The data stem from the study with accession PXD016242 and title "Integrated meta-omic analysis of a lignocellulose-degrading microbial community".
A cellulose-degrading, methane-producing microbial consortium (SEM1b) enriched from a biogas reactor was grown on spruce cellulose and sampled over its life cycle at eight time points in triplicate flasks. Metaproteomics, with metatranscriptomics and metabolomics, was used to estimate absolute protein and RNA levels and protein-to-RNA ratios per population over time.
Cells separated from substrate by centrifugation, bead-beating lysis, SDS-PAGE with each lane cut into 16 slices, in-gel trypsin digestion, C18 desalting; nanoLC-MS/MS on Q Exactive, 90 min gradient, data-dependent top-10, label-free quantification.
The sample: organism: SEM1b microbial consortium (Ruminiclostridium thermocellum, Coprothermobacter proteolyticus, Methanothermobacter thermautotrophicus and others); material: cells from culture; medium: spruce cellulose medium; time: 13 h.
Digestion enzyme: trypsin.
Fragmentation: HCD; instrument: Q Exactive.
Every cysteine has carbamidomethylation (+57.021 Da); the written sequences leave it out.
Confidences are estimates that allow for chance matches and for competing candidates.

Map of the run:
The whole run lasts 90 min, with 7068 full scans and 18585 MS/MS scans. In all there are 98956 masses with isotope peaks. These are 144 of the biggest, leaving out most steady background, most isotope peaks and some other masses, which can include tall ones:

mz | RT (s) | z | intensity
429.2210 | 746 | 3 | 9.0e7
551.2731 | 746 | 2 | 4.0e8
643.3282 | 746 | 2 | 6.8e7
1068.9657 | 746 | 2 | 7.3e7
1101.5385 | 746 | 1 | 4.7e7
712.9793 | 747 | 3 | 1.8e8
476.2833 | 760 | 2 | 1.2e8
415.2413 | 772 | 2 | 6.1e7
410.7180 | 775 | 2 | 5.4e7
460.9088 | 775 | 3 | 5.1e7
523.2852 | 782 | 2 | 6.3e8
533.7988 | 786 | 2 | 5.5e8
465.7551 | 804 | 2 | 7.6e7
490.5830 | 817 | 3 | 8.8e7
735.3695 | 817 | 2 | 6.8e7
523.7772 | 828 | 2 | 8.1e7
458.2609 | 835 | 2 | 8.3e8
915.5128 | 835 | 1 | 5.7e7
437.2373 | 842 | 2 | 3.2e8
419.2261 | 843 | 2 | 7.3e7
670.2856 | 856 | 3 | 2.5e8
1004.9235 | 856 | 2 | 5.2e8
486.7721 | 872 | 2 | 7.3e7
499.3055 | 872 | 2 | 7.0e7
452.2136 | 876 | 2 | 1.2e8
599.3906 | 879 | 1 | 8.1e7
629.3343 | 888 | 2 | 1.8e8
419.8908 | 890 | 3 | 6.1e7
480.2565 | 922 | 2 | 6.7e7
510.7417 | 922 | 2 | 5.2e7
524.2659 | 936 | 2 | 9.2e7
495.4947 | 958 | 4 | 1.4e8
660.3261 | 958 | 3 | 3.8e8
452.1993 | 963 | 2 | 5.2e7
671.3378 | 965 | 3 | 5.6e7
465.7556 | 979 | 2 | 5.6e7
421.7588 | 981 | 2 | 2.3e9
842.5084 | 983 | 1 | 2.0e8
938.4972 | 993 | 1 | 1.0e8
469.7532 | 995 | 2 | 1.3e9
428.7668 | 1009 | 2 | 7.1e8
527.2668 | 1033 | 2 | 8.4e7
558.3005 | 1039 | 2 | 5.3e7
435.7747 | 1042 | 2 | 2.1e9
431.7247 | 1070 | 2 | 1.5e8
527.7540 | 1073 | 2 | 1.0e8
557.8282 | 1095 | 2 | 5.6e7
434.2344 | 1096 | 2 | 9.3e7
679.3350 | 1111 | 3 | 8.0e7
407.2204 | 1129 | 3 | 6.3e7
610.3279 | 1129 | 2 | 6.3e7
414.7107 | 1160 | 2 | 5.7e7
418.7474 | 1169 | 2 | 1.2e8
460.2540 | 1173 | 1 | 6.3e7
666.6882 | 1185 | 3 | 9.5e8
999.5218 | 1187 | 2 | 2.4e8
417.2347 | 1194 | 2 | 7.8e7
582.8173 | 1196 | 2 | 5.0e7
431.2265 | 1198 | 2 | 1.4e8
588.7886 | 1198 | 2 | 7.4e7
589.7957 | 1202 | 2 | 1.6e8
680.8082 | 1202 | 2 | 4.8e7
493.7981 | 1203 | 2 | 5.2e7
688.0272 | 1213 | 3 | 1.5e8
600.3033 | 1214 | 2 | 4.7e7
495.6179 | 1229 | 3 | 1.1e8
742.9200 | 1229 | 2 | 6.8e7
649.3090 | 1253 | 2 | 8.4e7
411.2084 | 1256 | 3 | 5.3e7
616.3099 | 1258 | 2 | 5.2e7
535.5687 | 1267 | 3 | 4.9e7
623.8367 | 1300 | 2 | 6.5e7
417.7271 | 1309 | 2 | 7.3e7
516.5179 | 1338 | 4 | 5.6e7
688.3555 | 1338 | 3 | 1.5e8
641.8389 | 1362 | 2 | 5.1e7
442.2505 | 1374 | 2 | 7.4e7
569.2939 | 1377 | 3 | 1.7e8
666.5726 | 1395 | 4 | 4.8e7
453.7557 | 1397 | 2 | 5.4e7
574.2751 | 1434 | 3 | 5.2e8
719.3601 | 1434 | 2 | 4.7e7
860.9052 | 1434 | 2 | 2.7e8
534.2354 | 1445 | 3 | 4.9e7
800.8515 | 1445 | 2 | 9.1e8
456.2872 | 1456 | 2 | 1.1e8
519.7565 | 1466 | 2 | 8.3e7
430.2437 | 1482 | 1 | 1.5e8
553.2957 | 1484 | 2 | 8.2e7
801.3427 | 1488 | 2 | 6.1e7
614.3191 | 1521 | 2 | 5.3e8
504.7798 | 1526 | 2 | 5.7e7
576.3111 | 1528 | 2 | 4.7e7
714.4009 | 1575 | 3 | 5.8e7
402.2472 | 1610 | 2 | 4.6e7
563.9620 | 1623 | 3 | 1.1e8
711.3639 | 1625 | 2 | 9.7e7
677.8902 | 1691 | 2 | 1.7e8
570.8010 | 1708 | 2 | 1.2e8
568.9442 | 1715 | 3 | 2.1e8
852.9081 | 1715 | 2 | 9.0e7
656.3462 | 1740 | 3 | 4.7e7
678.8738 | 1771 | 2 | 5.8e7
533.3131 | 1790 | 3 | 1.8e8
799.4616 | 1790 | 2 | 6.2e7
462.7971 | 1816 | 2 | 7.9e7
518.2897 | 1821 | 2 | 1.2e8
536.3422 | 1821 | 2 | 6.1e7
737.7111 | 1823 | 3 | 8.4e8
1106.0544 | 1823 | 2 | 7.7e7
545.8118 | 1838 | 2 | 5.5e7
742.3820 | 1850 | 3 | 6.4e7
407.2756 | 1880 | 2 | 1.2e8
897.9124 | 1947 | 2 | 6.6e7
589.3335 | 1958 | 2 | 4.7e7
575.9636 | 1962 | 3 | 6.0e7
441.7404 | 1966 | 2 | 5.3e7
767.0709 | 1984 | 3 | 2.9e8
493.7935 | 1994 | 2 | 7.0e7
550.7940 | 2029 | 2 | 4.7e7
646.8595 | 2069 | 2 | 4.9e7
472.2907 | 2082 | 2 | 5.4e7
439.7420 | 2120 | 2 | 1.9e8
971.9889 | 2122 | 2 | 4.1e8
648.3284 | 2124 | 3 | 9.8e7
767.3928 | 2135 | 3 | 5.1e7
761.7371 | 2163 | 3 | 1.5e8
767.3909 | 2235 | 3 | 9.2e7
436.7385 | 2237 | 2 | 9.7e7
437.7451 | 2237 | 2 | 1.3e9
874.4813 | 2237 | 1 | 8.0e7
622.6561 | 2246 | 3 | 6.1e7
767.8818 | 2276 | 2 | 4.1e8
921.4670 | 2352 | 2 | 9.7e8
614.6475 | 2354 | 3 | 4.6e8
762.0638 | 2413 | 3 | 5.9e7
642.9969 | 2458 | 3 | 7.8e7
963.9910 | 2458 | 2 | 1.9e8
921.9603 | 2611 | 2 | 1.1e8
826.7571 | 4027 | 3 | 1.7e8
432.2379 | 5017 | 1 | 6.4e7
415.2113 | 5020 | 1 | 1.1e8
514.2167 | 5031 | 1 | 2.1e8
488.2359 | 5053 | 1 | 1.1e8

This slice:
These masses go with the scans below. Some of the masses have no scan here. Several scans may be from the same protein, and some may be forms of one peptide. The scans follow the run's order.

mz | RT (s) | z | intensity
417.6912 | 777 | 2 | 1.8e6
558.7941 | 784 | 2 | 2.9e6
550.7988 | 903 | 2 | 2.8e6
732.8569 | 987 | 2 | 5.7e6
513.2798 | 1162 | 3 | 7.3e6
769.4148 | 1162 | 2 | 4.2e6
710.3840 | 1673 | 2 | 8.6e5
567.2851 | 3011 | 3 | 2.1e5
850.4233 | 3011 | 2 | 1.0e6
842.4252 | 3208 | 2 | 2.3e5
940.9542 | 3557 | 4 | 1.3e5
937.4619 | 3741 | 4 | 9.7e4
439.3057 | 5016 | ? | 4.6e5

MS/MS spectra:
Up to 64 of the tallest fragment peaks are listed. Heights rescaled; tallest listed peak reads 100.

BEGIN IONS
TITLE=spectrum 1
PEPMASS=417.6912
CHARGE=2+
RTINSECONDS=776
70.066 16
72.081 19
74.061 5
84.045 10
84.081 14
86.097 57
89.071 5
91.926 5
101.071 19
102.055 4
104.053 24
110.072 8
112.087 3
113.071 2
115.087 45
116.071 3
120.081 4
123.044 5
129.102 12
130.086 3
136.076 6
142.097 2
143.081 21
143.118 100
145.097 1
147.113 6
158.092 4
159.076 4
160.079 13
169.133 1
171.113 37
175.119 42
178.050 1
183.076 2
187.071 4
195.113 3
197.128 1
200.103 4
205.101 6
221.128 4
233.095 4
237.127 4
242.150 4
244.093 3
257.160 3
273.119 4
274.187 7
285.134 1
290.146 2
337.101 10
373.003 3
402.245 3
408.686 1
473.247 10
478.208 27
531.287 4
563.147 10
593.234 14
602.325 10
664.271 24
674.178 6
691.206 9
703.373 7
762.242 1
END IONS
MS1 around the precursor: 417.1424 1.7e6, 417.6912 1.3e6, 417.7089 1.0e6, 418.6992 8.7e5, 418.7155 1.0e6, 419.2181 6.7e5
Annotated peaks:
86.097	immonium L/I
104.053	immonium M
112.087	immonium R-NH3
143.118	a2
158.092	y1-NH3
159.076	AD-CO internal
171.113	b2
175.119	y1
187.071	AD internal
242.150	b3
244.093	ADG internal
273.119	y2-NH3
290.146	y2
408.686	parent-H2O++
478.208	y4
593.234	y5
664.271	y6
Best hit: GLADGMDR (prob. 70%); else none of these (prob. 30%)
Source protein: Cobalamin B12-binding domain protein (Cthe_2784, A3DJ54, Acetivibrio thermocellus), if the peptide is right

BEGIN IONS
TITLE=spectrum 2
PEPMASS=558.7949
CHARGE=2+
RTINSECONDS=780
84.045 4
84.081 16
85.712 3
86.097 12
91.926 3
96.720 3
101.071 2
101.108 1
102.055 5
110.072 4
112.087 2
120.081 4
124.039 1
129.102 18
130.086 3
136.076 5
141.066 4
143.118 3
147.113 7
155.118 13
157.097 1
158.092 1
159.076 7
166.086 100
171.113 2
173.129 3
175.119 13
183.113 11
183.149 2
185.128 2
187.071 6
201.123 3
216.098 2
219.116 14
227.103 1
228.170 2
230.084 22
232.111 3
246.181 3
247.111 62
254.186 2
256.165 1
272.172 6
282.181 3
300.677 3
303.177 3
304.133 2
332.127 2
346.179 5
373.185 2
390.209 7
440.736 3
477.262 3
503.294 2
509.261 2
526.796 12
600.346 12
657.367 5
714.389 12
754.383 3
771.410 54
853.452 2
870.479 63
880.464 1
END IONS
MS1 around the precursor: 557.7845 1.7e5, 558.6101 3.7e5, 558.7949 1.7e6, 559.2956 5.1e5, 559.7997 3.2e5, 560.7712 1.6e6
Annotated peaks:
84.045	immonium Q-NH3
86.097	immonium L/I
101.071	immonium Q
112.087	immonium R-NH3
129.102	VG-CO internal
157.097	VG internal
158.092	y1-NH3
173.129	IS-CO internal
175.119	y1
183.113	b2-CH4SO
201.123	IS internal
216.098	SQ internal
219.116	a2
247.111	b2
282.181	b3-CH4SO
300.677	y5++
303.177	y2
304.133	M(+15.99)VG internal
346.179	b3
373.185	y3-NH3
390.209	y3
477.262	y10-CH4SO++
503.294	y4
509.261	y10++
526.796	parent-CH4SO++
600.346	y5
657.367	y6
714.389	y7
754.383	y8-NH3
771.410	y8
853.452	y9-NH3
870.479	y9
Best hit: VM(+15.99)VGGGPISQR (prob. 99%)
Source protein: Cobalamin B12-binding domain protein (Cthe_2784, A3DJ54, Acetivibrio thermocellus)

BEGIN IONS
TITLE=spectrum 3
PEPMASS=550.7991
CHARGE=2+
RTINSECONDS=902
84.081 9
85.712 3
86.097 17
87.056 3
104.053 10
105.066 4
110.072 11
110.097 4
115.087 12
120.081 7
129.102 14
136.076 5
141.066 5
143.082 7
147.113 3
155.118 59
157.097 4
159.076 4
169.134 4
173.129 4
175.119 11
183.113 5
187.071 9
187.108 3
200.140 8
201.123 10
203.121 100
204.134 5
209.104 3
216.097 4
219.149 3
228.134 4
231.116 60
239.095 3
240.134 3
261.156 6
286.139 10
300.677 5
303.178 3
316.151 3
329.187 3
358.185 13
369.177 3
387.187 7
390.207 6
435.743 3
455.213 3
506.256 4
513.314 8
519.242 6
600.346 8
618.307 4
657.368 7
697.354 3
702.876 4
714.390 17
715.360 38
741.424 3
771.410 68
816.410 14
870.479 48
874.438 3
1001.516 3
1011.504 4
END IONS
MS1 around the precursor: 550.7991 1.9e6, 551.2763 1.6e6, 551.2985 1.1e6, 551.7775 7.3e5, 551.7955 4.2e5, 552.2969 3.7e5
Against scan 2, this peptide measures about 15.99 Da lighter. The peaks in common include that scan's y2, y3, y5, y5++, y6, y7, y8 and y9. Moved by the same mass: scan 2's b2 to 231.116.
Annotated peaks:
86.097	immonium L/I
104.053	immonium M
129.102	VG-CO internal
157.097	VG internal
173.129	IS-CO internal
175.119	y1
183.113	IS-H2O internal
201.123	IS internal
203.121	a2
216.097	SQ internal
231.116	b2
300.677	y5++
303.178	y2
329.187	y6++
390.207	y3
435.743	y9++
600.346	y5
657.368	y6
714.390	y7
771.410	y8
870.479	y9
1001.516	y10
Best hit: VMVGGGPISQR (prob. 99%)
Source protein: Cobalamin B12-binding domain protein (Cthe_2784, A3DJ54, Acetivibrio thermocellus)

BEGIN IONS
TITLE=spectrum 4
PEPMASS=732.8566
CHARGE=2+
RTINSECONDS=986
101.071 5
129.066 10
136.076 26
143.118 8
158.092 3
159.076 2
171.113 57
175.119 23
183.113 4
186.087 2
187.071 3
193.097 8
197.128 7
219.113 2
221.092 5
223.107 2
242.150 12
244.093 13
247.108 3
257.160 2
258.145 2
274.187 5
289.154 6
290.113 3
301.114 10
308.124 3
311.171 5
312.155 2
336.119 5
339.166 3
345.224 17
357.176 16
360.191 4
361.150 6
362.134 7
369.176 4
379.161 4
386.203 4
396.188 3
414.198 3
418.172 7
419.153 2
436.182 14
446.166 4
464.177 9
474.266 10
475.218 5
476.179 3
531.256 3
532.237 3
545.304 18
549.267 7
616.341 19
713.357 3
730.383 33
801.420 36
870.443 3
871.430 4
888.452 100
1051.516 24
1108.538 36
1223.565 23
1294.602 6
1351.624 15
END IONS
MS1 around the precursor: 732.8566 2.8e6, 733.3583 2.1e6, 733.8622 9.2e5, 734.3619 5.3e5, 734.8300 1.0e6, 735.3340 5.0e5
Annotated peaks:
101.071	GA-CO internal
129.066	GA internal
136.076	immonium Y
143.118	a2
158.092	y1-NH3
159.076	SA internal
171.113	b2
175.119	y1
186.087	AN internal
187.071	AD internal
193.097	GY-CO internal
221.092	GY internal
242.150	b3
244.093	GAD internal
257.160	y2-NH3
274.187	y2
290.113	GYS-H2O internal
301.114	GADG internal
308.124	GYS internal
336.119	DGY internal
339.166	b4-H2O
345.224	y3
357.176	b4
379.161	GYSA internal
386.203	a5
396.188	b5-H2O
414.198	b5
436.182	YSAN internal
474.266	y4
545.304	y5
616.341	y6
713.357	y7-NH3
730.383	y7
801.420	y8
870.443	y9-H2O
871.430	y9-NH3
888.452	y9
1051.516	y10
1108.538	y11
1223.565	y12
1294.602	y13
1351.624	y14
Best hit: IGADGYSANAAEAVR (prob. 99%)
Source protein: Cobalamin B12-binding domain protein (Cthe_2784, A3DJ54, Acetivibrio thermocellus)

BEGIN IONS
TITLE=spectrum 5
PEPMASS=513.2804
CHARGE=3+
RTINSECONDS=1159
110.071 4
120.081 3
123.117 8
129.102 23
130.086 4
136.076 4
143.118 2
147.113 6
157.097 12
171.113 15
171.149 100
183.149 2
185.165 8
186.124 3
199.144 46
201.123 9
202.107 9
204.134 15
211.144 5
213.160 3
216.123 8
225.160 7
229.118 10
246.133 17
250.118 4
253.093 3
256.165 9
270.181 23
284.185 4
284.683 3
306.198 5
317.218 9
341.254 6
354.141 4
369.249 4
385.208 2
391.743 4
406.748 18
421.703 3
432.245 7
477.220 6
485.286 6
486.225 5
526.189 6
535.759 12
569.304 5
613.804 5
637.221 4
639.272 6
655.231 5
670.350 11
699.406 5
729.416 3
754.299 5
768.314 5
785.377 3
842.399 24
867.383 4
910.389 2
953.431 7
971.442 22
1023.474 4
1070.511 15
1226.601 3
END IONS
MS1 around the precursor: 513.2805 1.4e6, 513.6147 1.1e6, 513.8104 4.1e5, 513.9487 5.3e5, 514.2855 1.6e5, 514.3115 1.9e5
Annotated peaks:
110.071	immonium H
129.102	y1-H2O
130.086	y1-NH3
143.118	IG-CO internal
147.113	y1
157.097	GV internal
171.113	IG internal
171.149	a2
185.165	VI-CO internal
186.124	y2-H2O
199.144	b2
201.123	VE-CO internal
204.134	y2
213.160	VI internal
229.118	VE internal
253.093	HD internal
256.165	GVV internal
270.181	VIG internal
317.218	y3
341.254	a4
354.141	DTH internal
369.249	b4
385.208	GVVE internal
421.703	y8++
432.245	y4
477.220	y9-H2O++
486.225	y9++
535.759	y10++
569.304	y5
613.804	y12++
670.350	y6
785.377	y7
842.399	y8
953.431	y9-H2O
971.442	y9
1070.511	y10
1226.601	y12
Best hit: VVIGVVEGDTHDIGK (prob. 99%)
Source protein: Cobalamin B12-binding domain protein (Cthe_2784, A3DJ54, Acetivibrio thermocellus)

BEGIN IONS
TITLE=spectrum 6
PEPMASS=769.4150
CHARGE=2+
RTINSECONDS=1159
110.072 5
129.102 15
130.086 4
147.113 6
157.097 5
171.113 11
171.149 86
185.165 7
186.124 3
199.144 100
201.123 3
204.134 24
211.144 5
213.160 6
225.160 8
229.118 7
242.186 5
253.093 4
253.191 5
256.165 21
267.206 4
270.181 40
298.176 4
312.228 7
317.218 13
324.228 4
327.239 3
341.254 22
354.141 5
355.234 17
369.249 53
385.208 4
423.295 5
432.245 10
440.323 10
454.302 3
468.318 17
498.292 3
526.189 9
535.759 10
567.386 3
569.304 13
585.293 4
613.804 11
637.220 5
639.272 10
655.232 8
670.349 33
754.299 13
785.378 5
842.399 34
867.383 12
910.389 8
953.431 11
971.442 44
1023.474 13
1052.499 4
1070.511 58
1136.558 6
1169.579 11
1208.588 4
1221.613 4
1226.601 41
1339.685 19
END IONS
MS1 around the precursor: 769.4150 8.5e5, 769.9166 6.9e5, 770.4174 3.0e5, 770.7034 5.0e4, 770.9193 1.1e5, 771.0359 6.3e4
The same neutral mass as scan 5, at another charge and at about the same time. Shared peaks include scan 5's y6, y7, y8, y9, y10, y10++, y12 and y12++.
Annotated peaks:
110.072	immonium H
129.102	y1-H2O
130.086	y1-NH3
147.113	y1
157.097	GV internal
171.113	IG internal
171.149	a2
185.165	VI-CO internal
186.124	y2-H2O
199.144	b2
201.123	VE-CO internal
204.134	y2
213.160	VI internal
229.118	VE internal
253.093	HD internal
256.165	GVV internal
270.181	VIG internal
312.228	b3
317.218	y3
341.254	a4
354.141	DTH internal
369.249	b4
385.208	GVVE internal
432.245	y4
440.323	a5
468.318	b5
535.759	y10++
567.386	b6
569.304	y5
585.293	y11++
613.804	y12++
670.349	y6
785.378	y7
842.399	y8
953.431	y9-H2O
971.442	y9
1052.499	y10-H2O
1070.511	y10
1169.579	y11
1208.588	y12-H2O
1221.613	b12
1226.601	y12
1339.685	y13
Best hit: VVIGVVEGDTHDIGK (prob. 99%)
Source protein: Cobalamin B12-binding domain protein (Cthe_2784, A3DJ54, Acetivibrio thermocellus)

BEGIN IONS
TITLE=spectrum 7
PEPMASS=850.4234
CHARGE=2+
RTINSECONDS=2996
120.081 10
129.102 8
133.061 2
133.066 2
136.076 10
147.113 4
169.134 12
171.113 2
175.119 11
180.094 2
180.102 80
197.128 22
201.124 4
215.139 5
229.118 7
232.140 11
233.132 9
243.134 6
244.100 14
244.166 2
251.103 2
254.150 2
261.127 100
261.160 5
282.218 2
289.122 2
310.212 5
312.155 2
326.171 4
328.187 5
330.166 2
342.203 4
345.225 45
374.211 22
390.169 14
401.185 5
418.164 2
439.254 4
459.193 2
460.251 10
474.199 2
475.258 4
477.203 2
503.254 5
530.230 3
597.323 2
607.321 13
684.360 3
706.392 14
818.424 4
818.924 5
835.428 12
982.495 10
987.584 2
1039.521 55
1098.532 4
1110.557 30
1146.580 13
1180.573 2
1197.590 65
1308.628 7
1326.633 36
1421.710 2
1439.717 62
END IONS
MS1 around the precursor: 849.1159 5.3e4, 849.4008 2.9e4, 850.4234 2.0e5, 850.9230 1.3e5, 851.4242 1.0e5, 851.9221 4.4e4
Annotated peaks:
120.081	immonium F
171.113	LG internal
175.119	y1
197.128	b2-CH4SO
201.124	EV-CO internal
215.139	LE-CO internal
229.118	EV internal
232.140	y2
233.132	a2
243.134	LE internal
261.127	b2
310.212	b3-CH4SO
312.155	LES-H2O internal
330.166	LES internal
345.225	y3
374.211	b3
390.169	M(+15.99)LE internal
439.254	b4-CH4SO
460.251	y4
475.258	a4
477.203	M(+15.99)LES internal
503.254	b4
597.323	b6-CH4SO
607.321	y5
706.392	y6
818.424	parent-CH4SO++
818.924	parent-CH4SO++ M+1
835.428	y7
982.495	y8
1039.521	y9
1110.557	y10
1180.573	y11-NH3
1197.590	y11
1308.628	y12-H2O
1326.633	y12
1421.710	y13-H2O
1439.717	y13
Best hit: IM(+15.99)LESAGFEVFDLGR (prob. 99%)
Source protein: Cobalamin B12-binding domain protein (Cthe_2784, A3DJ54, Acetivibrio thermocellus)

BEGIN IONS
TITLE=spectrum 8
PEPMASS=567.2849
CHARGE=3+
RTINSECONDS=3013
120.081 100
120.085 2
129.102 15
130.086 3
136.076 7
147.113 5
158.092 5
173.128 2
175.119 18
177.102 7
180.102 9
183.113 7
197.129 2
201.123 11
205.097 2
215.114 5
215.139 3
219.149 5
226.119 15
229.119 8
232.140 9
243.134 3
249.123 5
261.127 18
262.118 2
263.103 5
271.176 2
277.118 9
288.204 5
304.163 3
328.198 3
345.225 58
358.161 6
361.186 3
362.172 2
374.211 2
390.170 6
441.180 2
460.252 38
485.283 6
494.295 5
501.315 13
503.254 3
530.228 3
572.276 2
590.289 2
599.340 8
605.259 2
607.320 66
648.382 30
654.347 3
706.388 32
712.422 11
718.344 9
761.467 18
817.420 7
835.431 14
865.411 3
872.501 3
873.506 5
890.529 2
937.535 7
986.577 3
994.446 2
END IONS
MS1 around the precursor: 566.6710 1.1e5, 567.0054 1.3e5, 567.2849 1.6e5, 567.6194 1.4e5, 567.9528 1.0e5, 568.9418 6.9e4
Same neutral mass as scan 7, at another charge and at about the same time. Recurring here: scan 7's b4, y1, y2, y3, y4, y5, y6 and y7.
Annotated peaks:
120.081	immonium F
158.092	y1-NH3
175.119	y1
177.102	GF-CO internal
197.129	b2-CH4SO
201.123	EV-CO internal
205.097	GF internal
215.114	y2-NH3
215.139	LE-CO internal
229.119	EV internal
232.140	y2
243.134	LE internal
249.123	FE-CO internal
261.127	b2
263.103	FD internal
277.118	FE internal
304.163	y5++
328.198	y3-NH3
345.225	y3
362.172	VFD internal
374.211	b3
390.170	M(+15.99)LE internal
460.252	y4
503.254	b4
572.276	b5-H2O
590.289	b5
607.320	y5
654.347	b7-CH4SO
706.388	y6
718.344	b7
817.420	y7-H2O
835.431	y7
865.411	b8
994.446	b9
Best hit: IM(+15.99)LESAGFEVFDLGR (prob. 99%)
Source protein: Cobalamin B12-binding domain protein (Cthe_2784, A3DJ54, Acetivibrio thermocellus)

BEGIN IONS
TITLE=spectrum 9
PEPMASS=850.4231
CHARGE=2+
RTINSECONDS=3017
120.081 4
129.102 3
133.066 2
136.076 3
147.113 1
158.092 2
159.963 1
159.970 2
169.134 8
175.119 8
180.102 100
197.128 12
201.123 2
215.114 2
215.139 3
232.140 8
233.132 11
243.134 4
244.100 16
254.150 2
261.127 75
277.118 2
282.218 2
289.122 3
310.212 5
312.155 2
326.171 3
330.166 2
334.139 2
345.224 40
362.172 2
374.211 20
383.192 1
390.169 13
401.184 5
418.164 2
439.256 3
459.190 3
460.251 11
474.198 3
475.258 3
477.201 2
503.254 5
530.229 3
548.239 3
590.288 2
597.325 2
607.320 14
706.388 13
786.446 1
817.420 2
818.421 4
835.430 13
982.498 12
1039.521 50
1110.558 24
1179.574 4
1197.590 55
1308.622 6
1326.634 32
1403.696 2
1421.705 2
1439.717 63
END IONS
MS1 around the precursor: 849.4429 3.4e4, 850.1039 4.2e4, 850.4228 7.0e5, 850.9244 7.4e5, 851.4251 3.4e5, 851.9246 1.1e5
The same precursor as scan 7 and at about the same time. Shared peaks include that scan's y6, y7, y8, y9, y10, y11, y12 and y13.
Annotated peaks:
120.081	immonium F
158.092	y1-NH3
175.119	y1
197.128	b2-CH4SO
215.114	y2-NH3
215.139	LE-CO internal
232.140	y2
233.132	a2
243.134	LE internal
261.127	b2
277.118	FE internal
310.212	b3-CH4SO
312.155	LES-H2O internal
330.166	LES internal
334.139	GFE internal
345.224	y3
362.172	VFD internal
374.211	b3
390.169	M(+15.99)LE internal
439.256	b4-CH4SO
460.251	y4
475.258	a4
477.201	M(+15.99)LES internal
503.254	b4
590.288	b5
597.325	b6-CH4SO
607.320	y5
706.388	y6
817.420	y7-H2O
818.421	parent-CH4SO++
835.430	y7
982.498	y8
1039.521	y9
1110.558	y10
1179.574	y11-H2O
1197.590	y11
1308.622	y12-H2O
1326.634	y12
1421.705	y13-H2O
1439.717	y13
Best hit: IM(+15.99)LESAGFEVFDLGR (prob. 99%)
Source protein: Cobalamin B12-binding domain protein (Cthe_2784, A3DJ54, Acetivibrio thermocellus)

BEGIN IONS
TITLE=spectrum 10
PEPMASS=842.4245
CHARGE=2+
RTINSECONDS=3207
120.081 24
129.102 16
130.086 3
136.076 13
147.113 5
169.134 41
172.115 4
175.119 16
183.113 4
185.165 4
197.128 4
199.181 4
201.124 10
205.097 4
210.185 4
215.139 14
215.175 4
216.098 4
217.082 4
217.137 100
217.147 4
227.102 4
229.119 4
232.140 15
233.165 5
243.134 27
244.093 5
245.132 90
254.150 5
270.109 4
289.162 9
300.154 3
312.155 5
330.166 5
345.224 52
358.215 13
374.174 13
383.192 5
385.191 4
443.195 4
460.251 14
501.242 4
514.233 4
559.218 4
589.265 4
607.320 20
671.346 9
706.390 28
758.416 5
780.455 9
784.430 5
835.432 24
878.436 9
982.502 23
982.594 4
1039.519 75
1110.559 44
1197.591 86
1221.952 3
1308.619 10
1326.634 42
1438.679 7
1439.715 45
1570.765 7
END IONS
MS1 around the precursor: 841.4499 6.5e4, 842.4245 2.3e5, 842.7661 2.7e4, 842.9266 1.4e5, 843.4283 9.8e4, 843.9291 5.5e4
Compared with scan 9, this peptide measures about 16.00 Da lighter. Shared peaks include that scan's y6, y7, y8, y9, y10, y11, y12 and y13. Moved by the same mass: that scan's b2 to 245.132, b3 to 358.215.
Annotated peaks:
120.081	immonium F
175.119	y1
201.124	EV-CO internal
205.097	GF internal
215.139	LE-CO internal
216.098	SAG internal
217.082	ES internal
217.137	a2
229.119	EV internal
232.140	y2
243.134	LE internal
245.132	b2
312.155	LES-H2O internal
330.166	LES internal
345.224	y3
358.215	b3
374.174	MLE internal
460.251	y4
607.320	y5
706.390	y6
835.432	y7
982.502	y8
1039.519	y9
1110.559	y10
1197.591	y11
1308.619	y12-H2O
1326.634	y12
1439.715	y13
1570.765	y14
Best hit: IMLESAGFEVFDLGR (prob. 99%)
Source protein: Cobalamin B12-binding domain protein (Cthe_2784, A3DJ54, Acetivibrio thermocellus)

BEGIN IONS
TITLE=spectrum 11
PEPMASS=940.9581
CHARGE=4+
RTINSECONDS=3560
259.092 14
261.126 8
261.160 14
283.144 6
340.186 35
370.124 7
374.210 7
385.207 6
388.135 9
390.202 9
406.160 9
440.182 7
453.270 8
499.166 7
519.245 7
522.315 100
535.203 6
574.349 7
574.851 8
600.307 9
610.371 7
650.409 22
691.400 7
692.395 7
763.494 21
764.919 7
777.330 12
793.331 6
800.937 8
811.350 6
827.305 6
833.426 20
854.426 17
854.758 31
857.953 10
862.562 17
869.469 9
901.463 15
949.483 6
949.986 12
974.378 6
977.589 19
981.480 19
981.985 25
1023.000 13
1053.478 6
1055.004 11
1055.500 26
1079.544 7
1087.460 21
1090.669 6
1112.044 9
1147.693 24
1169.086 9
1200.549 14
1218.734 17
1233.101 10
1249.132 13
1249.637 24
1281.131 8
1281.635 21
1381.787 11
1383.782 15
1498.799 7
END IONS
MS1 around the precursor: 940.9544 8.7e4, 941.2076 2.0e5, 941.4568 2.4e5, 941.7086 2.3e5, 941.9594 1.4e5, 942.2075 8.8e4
Annotated peaks:
259.092	EE internal
261.126	LM(+15.99) internal
261.160	b2
340.186	IPE internal
370.124	EEE-H2O internal
374.210	LLM(+15.99) internal
385.207	GLDV internal
388.135	EEE internal
390.202	b3
406.160	FEE internal
440.182	EYF internal
453.270	IPEL internal
519.245	b4
522.315	y4
535.203	FEEE internal
574.349	y10++
574.851	y10++ M+1
600.307	PELLM(+15.99) internal
650.409	y5
691.400	y12++
763.494	y6
764.919	y13++
777.330	b6
854.426	y22+++
854.758	y22+++ M+1
857.953	y15++
862.562	y7
869.469	y16-CH4SO++
901.463	y16++
949.483	y17-CH4SO++
949.986	y17-CH4SO++ M+1
977.589	y8
981.480	y17++
981.985	y17++ M+1
1023.000	y18-CH4SO++
1055.004	y18++
1055.500	y18++ M+1
1087.460	b8
1090.669	y9
1147.693	y10
1200.549	b9
1218.734	y11
1249.132	y22-CH4SO++
1249.637	y22-CH4SO++ M+1
1281.131	y22++
1281.635	y22++ M+1
1381.787	y12
Best hit: LFEEEEYFIPELLM(+15.99)CSDAM(+15.99)YAGLDVLKPHIR (prob. 99%)
Source protein: Cobalamin B12-binding domain protein (Cthe_2784, A3DJ54, Acetivibrio thermocellus)

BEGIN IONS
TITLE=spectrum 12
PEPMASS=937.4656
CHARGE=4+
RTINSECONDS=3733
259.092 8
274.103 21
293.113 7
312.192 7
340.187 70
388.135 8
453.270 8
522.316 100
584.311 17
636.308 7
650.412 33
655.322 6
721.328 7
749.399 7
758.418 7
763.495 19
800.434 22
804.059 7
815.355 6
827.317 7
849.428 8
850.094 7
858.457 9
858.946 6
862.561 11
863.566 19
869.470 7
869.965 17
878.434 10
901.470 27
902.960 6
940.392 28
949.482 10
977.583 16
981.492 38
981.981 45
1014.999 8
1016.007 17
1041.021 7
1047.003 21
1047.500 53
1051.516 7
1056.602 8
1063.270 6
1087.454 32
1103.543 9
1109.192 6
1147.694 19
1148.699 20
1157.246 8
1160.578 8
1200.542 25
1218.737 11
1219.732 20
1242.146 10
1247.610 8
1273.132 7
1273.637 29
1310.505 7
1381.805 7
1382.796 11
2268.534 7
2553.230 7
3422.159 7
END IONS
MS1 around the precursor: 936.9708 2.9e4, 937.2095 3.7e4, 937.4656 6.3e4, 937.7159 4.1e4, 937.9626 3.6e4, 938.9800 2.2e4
Annotated peaks:
259.092	EE internal
274.103	SDA internal
293.113	EY internal
340.187	IPE internal
388.135	EEE internal
453.270	IPEL internal
522.316	y4
584.311	PELLM internal
650.412	y5
763.495	y6
800.434	y14++
849.428	y15-NH3++
862.561	y7
863.566	y7 M+1
869.470	y16-CH4SO++
869.965	y16-CH4SO++ M+1
901.470	y16++
940.392	b7
949.482	y17-CH4SO++
977.583	y8
981.492	y17++
1014.999	y18-CH4SO++
1047.003	y18++
1047.500	y18++ M+1
1087.454	b8
1103.543	y19++
1147.694	y10
1148.699	y10 M+1
1200.542	b9
1218.737	y11
1219.732	y11 M+1
1273.132	y22++
1273.637	y22++ M+1
1381.805	y12
Best hit: LFEEEEYFIPELLMCSDAM(+15.99)YAGLDVLKPHIR at M+2 (prob. 90%)
Source protein: Cobalamin B12-binding domain protein (Cthe_2784, A3DJ54, Acetivibrio thermocellus)

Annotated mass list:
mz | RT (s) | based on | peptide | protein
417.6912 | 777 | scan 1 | GLADGMDR (uncertain) | Cobalamin B12-binding domain protein (A3DJ54), if the peptide is right
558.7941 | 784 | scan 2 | VM(+15.99)VGGGPISQR | Cobalamin B12-binding domain protein (A3DJ54)
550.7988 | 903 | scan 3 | VMVGGGPISQR | Cobalamin B12-binding domain protein (A3DJ54)
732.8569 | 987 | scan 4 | IGADGYSANAAEAVR | Cobalamin B12-binding domain protein (A3DJ54)
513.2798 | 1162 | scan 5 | VVIGVVEGDTHDIGK | Cobalamin B12-binding domain protein (A3DJ54)
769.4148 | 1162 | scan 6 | VVIGVVEGDTHDIGK | Cobalamin B12-binding domain protein (A3DJ54)
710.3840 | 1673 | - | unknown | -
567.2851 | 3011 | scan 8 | IM(+15.99)LESAGFEVFDLGR | Cobalamin B12-binding domain protein (A3DJ54)
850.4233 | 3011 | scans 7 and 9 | IM(+15.99)LESAGFEVFDLGR | Cobalamin B12-binding domain protein (A3DJ54)
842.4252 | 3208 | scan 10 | IMLESAGFEVFDLGR | Cobalamin B12-binding domain protein (A3DJ54)
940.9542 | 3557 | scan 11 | LFEEEEYFIPELLM(+15.99)CSDAM(+15.99)YAGLDVLKPHIR | Cobalamin B12-binding domain protein (A3DJ54)
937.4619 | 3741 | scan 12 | LFEEEEYFIPELLMCSDAM(+15.99)YAGLDVLKPHIR at M+2 | Cobalamin B12-binding domain protein (A3DJ54)
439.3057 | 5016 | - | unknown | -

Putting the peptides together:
- Scans 2, 3, 4, 5, 6, 7, 8, 9, 10, 11 and 12: 5 peptides of Cobalamin B12-binding domain protein (Cthe_2784, A3DJ54, Acetivibrio thermocellus). These scans cover residues 56-86, 96-110, 115-129, 179-189 and 194-208 of its 221 residues. Scan 1 may belong here too.